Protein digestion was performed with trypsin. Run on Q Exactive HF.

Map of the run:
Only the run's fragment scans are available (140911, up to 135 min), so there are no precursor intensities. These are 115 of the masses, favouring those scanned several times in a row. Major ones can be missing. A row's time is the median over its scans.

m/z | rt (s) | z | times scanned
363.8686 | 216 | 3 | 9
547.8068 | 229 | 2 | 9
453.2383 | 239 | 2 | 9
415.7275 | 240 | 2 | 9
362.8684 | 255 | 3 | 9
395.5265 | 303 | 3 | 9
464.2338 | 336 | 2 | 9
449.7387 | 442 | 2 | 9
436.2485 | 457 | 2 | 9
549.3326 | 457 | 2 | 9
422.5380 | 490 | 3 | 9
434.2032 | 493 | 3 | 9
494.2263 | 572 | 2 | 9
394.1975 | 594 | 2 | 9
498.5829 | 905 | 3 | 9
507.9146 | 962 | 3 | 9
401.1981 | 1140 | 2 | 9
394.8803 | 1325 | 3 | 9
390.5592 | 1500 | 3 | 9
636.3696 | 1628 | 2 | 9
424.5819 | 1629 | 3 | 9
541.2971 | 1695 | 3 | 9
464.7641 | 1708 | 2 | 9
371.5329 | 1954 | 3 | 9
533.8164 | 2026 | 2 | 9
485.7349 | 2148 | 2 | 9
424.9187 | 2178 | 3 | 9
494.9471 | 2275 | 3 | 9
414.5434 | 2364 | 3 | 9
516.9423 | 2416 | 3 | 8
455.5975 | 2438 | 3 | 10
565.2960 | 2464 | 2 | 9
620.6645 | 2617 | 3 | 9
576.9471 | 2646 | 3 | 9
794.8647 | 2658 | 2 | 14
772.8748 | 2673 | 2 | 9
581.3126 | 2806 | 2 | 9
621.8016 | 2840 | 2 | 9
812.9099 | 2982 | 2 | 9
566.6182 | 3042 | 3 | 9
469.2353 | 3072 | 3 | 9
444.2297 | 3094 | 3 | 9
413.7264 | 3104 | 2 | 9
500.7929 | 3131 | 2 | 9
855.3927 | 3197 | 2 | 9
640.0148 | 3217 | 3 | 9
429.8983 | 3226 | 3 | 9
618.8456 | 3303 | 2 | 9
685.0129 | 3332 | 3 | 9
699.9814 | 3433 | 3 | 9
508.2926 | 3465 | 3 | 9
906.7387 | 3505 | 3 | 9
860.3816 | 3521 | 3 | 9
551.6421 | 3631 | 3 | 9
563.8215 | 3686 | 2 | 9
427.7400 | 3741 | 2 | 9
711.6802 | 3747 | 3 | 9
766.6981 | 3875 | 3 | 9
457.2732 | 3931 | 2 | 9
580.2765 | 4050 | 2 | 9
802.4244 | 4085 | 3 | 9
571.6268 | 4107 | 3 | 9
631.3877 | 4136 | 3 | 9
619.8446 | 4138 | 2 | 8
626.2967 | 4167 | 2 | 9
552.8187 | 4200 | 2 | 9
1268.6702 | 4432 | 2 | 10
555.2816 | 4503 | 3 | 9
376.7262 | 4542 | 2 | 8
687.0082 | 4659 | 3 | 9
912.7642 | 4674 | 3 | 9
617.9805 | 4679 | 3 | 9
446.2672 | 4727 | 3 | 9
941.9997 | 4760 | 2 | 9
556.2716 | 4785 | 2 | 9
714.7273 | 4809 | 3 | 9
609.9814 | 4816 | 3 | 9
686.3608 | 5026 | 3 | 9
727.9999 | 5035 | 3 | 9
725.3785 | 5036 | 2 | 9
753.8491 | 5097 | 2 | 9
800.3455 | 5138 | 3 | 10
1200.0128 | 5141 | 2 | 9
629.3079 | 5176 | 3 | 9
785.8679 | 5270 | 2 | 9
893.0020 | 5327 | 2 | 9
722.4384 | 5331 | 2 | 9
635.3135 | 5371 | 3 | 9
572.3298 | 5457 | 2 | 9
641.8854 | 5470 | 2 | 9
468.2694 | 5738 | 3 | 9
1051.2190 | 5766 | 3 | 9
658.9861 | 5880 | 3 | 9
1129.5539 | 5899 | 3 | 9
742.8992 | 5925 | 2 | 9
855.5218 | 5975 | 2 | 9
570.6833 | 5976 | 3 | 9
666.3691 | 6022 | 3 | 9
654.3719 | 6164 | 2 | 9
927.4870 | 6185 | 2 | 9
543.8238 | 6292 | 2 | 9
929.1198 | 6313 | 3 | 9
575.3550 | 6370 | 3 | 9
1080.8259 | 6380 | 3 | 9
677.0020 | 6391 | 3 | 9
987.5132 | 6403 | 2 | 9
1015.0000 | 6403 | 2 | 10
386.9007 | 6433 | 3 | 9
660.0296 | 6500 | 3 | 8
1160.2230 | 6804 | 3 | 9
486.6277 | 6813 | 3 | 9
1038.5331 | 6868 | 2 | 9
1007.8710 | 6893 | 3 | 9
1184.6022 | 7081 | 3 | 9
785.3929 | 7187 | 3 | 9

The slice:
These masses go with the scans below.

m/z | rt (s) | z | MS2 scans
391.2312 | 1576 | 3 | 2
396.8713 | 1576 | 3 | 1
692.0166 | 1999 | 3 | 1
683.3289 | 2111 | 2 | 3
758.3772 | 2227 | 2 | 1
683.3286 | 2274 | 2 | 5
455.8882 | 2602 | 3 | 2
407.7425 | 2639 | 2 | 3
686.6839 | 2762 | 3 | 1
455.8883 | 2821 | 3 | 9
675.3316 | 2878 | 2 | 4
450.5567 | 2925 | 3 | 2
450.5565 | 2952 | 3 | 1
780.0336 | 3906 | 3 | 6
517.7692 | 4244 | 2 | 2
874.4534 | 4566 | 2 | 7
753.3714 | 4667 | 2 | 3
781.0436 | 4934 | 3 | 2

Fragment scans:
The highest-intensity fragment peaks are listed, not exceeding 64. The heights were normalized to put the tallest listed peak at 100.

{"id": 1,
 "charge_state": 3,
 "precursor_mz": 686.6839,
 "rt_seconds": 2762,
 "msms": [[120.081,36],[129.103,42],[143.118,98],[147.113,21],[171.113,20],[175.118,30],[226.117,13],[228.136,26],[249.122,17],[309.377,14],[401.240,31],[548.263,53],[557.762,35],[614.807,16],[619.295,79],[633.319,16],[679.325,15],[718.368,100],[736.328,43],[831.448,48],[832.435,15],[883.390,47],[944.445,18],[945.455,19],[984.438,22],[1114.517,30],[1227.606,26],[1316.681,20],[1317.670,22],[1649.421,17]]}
ID: AVGAGNSGKQEDIIVAANMGR - 0.90
Assignments:
143.118	a2
171.113	b2
175.118	y1
228.136	b3
548.263	y5
557.762	b12^2
619.295	y6
718.368	y7
831.448	y8
1114.517	b12
1227.606	b13
1316.681	y12

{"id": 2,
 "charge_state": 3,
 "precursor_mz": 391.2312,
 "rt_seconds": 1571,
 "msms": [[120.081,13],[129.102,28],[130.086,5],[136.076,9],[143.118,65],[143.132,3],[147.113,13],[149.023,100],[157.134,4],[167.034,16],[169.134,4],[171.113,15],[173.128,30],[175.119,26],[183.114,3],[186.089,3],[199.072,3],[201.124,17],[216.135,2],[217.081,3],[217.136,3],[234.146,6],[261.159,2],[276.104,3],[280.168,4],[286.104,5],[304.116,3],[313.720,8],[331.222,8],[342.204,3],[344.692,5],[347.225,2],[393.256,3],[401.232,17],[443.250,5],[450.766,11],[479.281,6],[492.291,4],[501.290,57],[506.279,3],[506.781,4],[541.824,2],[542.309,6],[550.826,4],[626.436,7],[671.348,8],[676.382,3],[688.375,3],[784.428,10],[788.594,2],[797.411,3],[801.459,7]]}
ID: AVTVIEVERR - 0.99
Assignments:
143.118	a2
171.113	b2
173.128	int(VT-28)
175.119	y1
183.114	int(VT-18)
201.124	int(VT)
280.168	y4^2
331.222	y2
342.204	int(VIE)
344.692	y5^2
401.232	y6^2
443.250	int(TVIE)
450.766	y7^2
492.291	y8-18^2
501.290	y8^2
541.824	y9-18^2
542.309	y4-17
550.826	y9^2
671.348	y5-17
688.375	y5
784.428	y6-17
801.459	y6

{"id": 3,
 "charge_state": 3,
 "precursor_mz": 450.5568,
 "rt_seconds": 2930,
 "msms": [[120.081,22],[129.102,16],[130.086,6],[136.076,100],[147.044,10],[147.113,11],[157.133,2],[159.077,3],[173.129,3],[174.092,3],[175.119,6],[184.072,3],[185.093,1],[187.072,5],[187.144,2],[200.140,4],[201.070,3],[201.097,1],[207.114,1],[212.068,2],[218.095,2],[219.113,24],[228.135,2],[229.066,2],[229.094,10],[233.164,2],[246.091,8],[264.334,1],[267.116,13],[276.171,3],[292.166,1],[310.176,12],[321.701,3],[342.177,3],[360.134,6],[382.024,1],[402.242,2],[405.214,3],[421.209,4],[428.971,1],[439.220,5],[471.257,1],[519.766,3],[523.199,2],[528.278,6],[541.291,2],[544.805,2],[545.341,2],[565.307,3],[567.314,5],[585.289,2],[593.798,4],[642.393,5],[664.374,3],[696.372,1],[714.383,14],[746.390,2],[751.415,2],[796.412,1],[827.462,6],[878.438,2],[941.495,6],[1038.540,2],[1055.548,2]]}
ID: no peptide assigned

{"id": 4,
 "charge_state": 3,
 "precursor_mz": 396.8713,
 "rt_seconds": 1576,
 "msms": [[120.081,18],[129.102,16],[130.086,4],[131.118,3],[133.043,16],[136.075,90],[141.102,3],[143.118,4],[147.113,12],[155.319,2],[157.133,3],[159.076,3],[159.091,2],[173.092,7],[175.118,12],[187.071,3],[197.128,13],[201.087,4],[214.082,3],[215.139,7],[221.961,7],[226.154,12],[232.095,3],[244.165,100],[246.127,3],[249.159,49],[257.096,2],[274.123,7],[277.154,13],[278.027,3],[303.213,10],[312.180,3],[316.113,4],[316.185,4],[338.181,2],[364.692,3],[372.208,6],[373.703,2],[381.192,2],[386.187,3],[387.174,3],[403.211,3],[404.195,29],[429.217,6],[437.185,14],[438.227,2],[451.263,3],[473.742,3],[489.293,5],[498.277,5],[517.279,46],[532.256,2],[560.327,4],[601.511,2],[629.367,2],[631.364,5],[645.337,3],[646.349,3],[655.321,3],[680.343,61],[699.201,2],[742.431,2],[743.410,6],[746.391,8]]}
ID: ELAEDAAWKR - 0.90
Assignments:
159.091	immonium W
175.118	y1
215.139	a2
303.213	y2
316.185	y5^2
364.692	y6-18^2
373.703	y6^2
429.217	y7-18^2
438.227	y7^2
473.742	y8^2
489.293	y3
560.327	y4
631.364	y5
746.391	y6

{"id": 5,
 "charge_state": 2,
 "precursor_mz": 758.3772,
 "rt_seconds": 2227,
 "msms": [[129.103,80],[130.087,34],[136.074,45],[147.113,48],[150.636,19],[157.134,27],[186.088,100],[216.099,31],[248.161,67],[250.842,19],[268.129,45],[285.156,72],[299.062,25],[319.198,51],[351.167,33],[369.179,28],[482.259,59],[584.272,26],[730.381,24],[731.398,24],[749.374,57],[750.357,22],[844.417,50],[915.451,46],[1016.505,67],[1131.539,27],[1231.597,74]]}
ID: QGVTNTANTFYATK - 0.99
Assignments:
129.103	y1-18
130.087	y1-17
136.074	immonium Y
147.113	y1
186.088	b2
216.099	int(TN)
248.161	y2
268.129	b3-17
285.156	b3
319.198	y3
369.179	b4-17
482.259	y4
584.272	b6-17
730.381	y6
749.374	parent-18^2
844.417	y7
915.451	y8
1016.505	y9
1231.597	y11

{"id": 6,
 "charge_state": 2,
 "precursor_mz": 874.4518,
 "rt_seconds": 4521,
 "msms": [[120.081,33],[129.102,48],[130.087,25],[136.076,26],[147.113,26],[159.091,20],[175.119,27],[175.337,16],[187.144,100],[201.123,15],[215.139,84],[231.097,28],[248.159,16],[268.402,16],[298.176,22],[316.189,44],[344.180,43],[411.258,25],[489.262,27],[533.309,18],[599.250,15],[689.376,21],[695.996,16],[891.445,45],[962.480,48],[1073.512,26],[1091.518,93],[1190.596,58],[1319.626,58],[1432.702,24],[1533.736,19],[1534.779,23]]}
ID: TITLEVEASDSIENVK - 0.99
Assignments:
129.102	y1-18
130.087	y1-17
147.113	y1
187.144	a2
201.123	int(SI)
215.139	b2
298.176	b3-18
316.189	b3
344.180	int(TLE)
411.258	b4-18
489.262	y4
689.376	y6
891.445	y8
962.480	y9
1073.512	y10-18
1091.518	y10
1190.596	y11
1319.626	y12
1432.702	y13
1533.736	y14

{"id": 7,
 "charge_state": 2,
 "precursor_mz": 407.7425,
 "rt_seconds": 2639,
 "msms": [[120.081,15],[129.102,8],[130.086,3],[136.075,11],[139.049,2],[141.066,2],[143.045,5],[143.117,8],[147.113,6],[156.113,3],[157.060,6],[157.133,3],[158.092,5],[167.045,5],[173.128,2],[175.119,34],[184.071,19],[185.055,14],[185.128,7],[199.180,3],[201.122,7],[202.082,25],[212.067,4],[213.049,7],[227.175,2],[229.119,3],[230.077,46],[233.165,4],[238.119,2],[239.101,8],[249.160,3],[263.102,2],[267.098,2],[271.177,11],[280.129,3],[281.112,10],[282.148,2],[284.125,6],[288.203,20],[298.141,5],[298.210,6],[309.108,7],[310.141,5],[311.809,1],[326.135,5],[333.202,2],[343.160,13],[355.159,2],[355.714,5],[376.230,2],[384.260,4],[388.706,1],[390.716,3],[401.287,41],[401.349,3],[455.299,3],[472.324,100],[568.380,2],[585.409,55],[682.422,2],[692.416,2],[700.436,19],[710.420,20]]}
ID: DNLALLR - 0.45 / NDIALLR - 0.05 / NDIAIIR - 0.05 / NDLALLR - 0.05
Assignments (best match):
157.133	int(LA-28)
158.092	y1-17
175.119	y1
185.128	int(LA)
199.180	int(LL-28)
202.082	a2
212.067	b2-18
213.049	b2-17
227.175	int(LL)
230.077	b2
271.177	y2-17
288.203	y2
298.210	int(LAL)
326.135	b3-17
343.160	b3
384.260	y3-17
401.287	y3
455.299	y4-17
472.324	y4
568.380	y5-17
585.409	y5
682.422	y6-17

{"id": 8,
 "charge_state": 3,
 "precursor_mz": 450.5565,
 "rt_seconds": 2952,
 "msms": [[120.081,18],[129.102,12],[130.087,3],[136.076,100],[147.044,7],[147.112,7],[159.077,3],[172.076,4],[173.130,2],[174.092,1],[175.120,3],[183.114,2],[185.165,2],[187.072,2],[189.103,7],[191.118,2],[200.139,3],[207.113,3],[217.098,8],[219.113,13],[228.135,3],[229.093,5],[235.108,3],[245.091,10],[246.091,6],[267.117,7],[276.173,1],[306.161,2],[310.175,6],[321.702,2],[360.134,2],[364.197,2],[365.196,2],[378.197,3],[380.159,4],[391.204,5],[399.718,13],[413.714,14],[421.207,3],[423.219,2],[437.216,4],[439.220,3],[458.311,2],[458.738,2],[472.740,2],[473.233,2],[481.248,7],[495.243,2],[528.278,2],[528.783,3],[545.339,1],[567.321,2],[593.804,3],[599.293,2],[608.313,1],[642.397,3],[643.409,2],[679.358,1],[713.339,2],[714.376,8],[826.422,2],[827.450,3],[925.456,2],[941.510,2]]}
ID: YMNNIFKD[Methyl]YK - 0.75
Assignments:
120.081	immonium F
129.102	y1-18
130.087	y1-17
136.076	immonium Y
147.112	y1
200.139	int(NI-28)
228.135	int(NI)
229.093	int(NN)
246.091	int(MN)
267.117	a2
310.175	y2
360.134	int(MNN)
421.207	y3-18
439.220	y3
528.278	y8^2
567.321	y4
593.804	y9^2
714.376	y5
827.450	y6
941.510	y7

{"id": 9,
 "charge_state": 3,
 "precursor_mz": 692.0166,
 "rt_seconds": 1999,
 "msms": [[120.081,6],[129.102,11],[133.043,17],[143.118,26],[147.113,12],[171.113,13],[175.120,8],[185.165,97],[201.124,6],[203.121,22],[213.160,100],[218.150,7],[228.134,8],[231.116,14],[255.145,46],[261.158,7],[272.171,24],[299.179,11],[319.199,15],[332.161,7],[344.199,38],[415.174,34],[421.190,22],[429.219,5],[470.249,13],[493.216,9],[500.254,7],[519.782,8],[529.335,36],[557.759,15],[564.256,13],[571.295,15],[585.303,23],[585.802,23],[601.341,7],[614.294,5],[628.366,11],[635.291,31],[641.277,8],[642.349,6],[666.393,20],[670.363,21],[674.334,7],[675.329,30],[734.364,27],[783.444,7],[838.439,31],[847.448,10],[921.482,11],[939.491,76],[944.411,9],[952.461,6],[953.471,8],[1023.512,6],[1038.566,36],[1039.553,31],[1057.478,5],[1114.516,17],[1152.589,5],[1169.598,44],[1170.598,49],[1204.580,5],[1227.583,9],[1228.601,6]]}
Relative to scan 1, this peptide measures about 16.00 Da heavier. Recurring here: scan 1's b2, b3, b12, b12^2, b13 and y1. Shifted by that mass: scan 1's y5 to 564.256, y6 to 635.291, y7 to 734.364, y8 to 847.448.
ID: AVGAGNSGKQEDIIVAANM[Oxidation]GR - 0.99
Assignments:
143.118	a2
171.113	b2
175.120	y1
228.134	b3
429.219	y4-64
493.216	y4
500.254	b11^2
557.759	b12^2
564.256	y5
571.295	y6-64
614.294	b8
635.291	y6
670.363	y7-64
734.364	y7
783.444	y8-64
847.448	y8
952.461	y19^2
1114.516	b12
1204.580	y11
1227.583	b13
Further peaks fit a co-eluting peptide: VIMVTGDHPITAK [z=2] - y1 147.113, b2 213.160, y2 218.150, y3 319.199, b3 344.199, y5 529.335, b6 601.341, y6 666.393, y8 838.439, y9 939.491, y11 1169.598

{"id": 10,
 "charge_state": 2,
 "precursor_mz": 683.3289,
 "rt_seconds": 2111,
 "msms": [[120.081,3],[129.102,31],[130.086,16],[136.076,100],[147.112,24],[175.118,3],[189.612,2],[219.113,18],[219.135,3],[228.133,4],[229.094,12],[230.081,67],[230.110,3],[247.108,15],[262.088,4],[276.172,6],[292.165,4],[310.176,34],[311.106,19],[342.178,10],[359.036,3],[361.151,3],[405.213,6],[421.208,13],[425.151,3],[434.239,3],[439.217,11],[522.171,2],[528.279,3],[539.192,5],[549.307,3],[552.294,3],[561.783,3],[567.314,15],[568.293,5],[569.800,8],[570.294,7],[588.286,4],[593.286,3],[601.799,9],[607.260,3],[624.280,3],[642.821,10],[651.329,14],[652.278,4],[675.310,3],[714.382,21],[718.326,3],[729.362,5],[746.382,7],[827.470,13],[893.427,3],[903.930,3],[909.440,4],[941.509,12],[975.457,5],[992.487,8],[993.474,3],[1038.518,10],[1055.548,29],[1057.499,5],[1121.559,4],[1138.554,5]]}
ID: no peptide assigned

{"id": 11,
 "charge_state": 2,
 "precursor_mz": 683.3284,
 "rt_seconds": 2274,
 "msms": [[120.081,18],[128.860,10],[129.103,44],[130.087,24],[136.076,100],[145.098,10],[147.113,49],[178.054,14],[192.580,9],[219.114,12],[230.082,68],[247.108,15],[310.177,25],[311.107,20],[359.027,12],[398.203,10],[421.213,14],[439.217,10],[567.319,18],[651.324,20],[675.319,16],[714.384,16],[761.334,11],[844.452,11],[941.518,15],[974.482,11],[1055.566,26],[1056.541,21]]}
ID: unassigned

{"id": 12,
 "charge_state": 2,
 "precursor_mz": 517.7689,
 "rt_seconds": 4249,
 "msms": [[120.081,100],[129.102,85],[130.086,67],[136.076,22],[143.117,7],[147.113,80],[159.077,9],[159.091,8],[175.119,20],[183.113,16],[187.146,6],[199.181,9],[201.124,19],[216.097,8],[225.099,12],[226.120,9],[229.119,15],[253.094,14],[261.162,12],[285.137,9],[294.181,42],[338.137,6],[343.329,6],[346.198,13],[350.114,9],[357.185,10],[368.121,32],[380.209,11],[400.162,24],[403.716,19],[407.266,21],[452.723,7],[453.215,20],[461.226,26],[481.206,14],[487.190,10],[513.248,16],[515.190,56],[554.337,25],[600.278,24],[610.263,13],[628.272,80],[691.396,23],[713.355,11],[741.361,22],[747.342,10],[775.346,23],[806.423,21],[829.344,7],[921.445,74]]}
ID: DHFDLLFK - 0.90
Assignments:
120.081	immonium F
129.102	y1-18
130.086	y1-17
147.113	y1
201.124	int(DL-28)
225.099	a2
229.119	int(DL)
253.094	b2
261.162	int(LF)
285.137	int(HF)
294.181	y2
400.162	b3
407.266	y3
513.248	int(HFDL)
515.190	b4
600.278	a5
610.263	b5-18
628.272	b5
741.361	b6

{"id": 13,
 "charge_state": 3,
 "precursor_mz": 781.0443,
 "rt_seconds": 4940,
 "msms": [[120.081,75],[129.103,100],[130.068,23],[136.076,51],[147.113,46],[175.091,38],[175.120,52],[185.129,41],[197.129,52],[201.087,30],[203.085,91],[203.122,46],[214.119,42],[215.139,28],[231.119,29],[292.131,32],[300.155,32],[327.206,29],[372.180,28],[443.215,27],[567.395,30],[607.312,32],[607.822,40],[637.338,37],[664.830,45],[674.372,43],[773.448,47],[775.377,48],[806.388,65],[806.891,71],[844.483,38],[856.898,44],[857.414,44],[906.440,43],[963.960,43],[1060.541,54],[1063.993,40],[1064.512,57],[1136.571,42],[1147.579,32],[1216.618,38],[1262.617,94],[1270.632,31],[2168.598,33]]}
ID: ITAEDVTPADDAQYMFLRER - 0.90
Assignments:
120.081	immonium F
136.076	immonium Y
175.120	y1
197.129	b2-18
215.139	b2
607.312	y9^2
664.830	y10^2
775.377	parent-17^3
806.388	y13^2
806.891	y13^2 isotope
856.898	y14^2
906.440	y15^2
963.960	y16^2
1063.993	y18^2

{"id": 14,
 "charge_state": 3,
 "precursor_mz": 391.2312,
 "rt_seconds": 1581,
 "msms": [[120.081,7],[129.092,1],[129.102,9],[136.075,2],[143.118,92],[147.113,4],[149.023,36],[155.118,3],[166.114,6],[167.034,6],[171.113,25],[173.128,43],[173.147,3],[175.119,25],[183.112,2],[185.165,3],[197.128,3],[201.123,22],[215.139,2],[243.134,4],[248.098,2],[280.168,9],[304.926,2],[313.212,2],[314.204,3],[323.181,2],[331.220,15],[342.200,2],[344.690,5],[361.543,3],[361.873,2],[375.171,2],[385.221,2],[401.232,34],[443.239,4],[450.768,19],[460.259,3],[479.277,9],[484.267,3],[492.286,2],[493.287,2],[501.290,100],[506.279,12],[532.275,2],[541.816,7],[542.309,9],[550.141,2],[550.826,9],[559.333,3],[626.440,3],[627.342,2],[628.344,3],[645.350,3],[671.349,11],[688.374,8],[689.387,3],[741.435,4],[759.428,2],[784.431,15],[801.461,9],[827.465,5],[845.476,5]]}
Same precursor as scan 2 and at about the same time. The peaks in common include that scan's y4^2, y5, y5^2, y6, y6^2, y7^2, y8^2 and y9^2.
ID: AVTVIEVERR - 0.99
Assignments:
143.118	a2
166.114	y2^2
171.113	b2
173.128	int(VT-28)
175.119	y1
183.112	int(VT-18)
201.123	int(VT)
215.139	int(IE-28)
243.134	int(IE)
280.168	y4^2
313.212	y2-18
331.220	y2
342.200	int(VIE)
344.690	y5^2
385.221	int(VER)
401.232	y6^2
443.239	y3-17
450.768	y7^2
460.259	y3
492.286	y8-18^2
501.290	y8^2
541.816	y9-18^2
542.309	y4-17
550.826	y9^2
559.333	y4
671.349	y5-17
688.374	y5
784.431	y6-17
801.461	y6

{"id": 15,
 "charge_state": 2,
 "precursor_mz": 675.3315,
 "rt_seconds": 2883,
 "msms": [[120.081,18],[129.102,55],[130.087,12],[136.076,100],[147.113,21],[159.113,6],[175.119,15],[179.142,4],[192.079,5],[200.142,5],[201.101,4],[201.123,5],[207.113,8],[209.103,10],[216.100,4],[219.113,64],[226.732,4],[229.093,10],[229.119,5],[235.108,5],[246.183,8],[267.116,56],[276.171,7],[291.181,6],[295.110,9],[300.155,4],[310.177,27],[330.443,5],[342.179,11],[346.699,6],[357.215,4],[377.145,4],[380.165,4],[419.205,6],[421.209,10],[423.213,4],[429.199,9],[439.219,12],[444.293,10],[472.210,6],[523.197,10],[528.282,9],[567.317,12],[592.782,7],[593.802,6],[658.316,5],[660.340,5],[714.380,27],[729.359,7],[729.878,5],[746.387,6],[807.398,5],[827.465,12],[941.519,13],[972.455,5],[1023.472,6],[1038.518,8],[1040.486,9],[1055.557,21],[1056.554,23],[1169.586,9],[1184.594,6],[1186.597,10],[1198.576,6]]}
ID: unknown

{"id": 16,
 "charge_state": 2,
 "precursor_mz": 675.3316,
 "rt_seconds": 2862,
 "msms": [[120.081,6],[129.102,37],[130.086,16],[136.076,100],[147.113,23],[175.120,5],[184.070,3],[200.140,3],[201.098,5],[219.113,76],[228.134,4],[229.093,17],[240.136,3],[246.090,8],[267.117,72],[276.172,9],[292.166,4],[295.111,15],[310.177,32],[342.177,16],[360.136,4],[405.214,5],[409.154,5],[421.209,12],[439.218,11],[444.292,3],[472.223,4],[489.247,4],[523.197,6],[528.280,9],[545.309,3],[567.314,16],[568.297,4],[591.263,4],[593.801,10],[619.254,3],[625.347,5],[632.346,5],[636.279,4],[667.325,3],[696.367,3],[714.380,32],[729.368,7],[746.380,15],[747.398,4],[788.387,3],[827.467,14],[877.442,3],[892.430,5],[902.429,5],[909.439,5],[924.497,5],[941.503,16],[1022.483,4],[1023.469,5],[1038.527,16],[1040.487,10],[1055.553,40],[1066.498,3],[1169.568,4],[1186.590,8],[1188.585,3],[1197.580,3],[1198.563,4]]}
ID: no confident match

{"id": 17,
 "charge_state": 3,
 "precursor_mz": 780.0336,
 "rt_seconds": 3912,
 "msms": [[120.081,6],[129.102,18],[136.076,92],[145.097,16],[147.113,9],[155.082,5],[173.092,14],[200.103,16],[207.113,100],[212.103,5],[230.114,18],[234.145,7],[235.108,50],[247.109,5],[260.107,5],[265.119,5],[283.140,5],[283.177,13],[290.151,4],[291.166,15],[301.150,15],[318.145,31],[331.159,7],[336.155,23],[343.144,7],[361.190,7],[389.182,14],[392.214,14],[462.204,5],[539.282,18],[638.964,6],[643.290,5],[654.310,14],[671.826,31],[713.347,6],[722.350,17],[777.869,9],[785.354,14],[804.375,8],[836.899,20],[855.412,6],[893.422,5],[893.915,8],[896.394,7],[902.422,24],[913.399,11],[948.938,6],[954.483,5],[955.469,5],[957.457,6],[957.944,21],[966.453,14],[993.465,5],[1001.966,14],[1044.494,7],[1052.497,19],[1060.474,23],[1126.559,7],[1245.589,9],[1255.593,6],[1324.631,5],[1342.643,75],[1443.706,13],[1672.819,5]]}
ID: no confident match

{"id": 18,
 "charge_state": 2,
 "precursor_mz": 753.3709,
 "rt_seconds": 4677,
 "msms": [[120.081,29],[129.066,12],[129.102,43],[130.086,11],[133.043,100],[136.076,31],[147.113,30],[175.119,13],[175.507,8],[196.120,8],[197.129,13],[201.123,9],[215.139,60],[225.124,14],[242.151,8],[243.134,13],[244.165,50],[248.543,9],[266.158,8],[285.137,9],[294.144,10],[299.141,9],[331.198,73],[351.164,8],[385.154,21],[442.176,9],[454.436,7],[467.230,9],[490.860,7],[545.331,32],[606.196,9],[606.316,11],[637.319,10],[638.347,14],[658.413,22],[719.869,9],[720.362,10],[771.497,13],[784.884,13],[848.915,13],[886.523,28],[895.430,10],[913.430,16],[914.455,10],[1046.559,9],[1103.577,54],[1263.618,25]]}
ID: ELC[Carbamidomethyl]GC[Carbamidomethyl]DLLTISPK - 0.99
Assignments:
129.102	y1-18
130.086	y1-17
133.043	immonium C(cam)
147.113	y1
201.123	int(IS)
215.139	a2
225.124	b2-18
243.134	b2
244.165	y2
331.198	y3
385.154	b3-18
442.176	b4-18
545.331	y5
658.413	y6
771.497	y7
886.523	y8
1046.559	y9
1103.577	y10
1263.618	y11

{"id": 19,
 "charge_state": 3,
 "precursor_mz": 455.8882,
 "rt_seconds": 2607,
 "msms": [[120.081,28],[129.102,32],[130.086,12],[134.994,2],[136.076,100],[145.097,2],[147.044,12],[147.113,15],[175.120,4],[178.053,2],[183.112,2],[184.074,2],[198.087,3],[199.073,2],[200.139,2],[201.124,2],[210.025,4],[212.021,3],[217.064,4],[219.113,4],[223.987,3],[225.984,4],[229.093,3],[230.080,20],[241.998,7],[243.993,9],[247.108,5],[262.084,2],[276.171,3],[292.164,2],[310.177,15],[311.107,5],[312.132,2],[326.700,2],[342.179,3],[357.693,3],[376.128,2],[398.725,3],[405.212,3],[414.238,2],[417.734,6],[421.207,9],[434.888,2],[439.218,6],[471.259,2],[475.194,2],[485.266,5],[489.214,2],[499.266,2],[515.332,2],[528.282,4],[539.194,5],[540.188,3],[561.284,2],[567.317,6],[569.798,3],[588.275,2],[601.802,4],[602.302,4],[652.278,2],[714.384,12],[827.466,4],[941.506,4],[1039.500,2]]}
ID: none found

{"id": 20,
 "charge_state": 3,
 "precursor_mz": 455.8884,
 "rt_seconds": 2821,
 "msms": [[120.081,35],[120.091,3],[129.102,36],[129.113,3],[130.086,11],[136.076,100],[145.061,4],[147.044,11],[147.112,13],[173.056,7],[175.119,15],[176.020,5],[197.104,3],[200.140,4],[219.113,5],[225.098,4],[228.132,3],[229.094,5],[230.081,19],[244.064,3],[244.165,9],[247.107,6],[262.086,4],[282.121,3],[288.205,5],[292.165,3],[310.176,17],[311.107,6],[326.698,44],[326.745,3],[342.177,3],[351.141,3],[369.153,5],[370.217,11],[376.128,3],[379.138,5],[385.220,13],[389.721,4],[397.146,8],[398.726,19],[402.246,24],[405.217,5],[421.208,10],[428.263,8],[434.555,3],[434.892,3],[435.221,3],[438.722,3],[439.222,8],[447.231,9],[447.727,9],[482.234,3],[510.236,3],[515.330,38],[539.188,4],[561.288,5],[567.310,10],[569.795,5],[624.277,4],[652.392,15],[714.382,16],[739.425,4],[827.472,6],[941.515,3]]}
ID: no reliable match

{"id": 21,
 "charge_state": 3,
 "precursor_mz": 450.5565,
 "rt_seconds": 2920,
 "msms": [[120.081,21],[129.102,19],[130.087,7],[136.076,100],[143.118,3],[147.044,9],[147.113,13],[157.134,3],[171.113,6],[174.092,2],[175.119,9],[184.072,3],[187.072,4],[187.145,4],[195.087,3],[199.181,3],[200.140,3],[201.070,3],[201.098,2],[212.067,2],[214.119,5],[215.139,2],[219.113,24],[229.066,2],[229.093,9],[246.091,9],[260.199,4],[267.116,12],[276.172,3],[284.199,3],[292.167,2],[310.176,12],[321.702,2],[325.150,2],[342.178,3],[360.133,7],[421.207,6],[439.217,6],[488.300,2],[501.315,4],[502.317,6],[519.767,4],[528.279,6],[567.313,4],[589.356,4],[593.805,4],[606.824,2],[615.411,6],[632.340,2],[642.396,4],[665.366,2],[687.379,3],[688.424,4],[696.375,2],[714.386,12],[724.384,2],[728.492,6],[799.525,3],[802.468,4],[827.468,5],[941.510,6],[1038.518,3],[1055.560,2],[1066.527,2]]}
ID: none found

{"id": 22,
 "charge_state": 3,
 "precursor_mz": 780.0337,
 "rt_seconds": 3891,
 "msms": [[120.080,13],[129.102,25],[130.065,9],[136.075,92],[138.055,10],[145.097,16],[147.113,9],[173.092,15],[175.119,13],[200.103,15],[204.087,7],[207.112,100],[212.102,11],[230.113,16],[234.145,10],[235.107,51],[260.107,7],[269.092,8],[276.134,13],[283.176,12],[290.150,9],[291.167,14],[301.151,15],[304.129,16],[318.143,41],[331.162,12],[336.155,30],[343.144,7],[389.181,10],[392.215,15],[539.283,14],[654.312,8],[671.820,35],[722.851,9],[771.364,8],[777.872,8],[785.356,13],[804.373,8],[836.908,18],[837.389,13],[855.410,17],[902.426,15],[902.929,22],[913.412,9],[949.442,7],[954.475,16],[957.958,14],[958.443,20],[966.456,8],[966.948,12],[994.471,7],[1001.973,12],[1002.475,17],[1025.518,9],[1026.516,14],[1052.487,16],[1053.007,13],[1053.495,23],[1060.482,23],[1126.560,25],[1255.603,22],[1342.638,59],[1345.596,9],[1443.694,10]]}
ID: no reliable match

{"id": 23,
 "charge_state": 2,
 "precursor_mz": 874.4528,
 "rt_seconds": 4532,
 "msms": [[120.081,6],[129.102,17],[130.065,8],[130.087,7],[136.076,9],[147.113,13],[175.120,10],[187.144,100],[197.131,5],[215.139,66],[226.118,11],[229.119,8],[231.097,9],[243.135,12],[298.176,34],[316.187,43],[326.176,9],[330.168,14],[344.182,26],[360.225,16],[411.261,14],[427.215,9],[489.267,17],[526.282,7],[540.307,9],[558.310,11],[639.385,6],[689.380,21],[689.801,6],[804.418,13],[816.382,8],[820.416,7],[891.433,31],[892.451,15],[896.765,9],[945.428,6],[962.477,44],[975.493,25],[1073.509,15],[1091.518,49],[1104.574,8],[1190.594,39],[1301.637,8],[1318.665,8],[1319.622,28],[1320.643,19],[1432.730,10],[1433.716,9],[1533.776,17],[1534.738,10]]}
Same precursor as scan 6 and at about the same time. The peaks in common include that scan's y4, y6, y8, y9, y10, y11, y12 and y13.
ID: TITLEVEASDSIENVK - 0.99
Assignments:
129.102	y1-18
130.087	y1-17
147.113	y1
187.144	a2
197.131	b2-18
215.139	b2
229.119	int(EV)
243.135	int(LE)
298.176	b3-18
316.187	b3
330.168	int(SIE)
344.182	int(TLE)
360.225	y3
411.261	b4-18
489.267	y4
540.307	b5-18
558.310	b5
689.380	y6
804.418	y7
891.433	y8
962.477	y9
1073.509	y10-18
1091.518	y10
1190.594	y11
1301.637	y12-18
1319.622	y12
1432.730	y13
1533.776	y14

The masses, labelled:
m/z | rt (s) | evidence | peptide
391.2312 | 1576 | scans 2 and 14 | AVTVIEVERR
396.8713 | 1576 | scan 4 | ELAEDAAWKR
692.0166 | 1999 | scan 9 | AVGAGNSGKQEDIIVAANM[Oxidation]GR
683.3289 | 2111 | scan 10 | not assigned
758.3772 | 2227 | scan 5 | QGVTNTANTFYATK
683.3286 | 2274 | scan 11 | not assigned
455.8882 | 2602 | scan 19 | not assigned
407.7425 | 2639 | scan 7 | DNLALLR (only a guess)
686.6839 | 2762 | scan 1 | AVGAGNSGKQEDIIVAANMGR
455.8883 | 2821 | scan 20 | not assigned
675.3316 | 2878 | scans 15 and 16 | not assigned
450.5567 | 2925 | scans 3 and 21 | not assigned
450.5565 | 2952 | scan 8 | YMNNIFKD[Methyl]YK (uncertain)
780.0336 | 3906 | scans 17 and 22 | not assigned
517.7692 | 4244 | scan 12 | DHFDLLFK
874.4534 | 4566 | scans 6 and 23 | TITLEVEASDSIENVK
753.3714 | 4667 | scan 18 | ELC[Carbamidomethyl]GC[Carbamidomethyl]DLLTISPK
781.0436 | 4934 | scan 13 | ITAEDVTPADDAQYMFLRER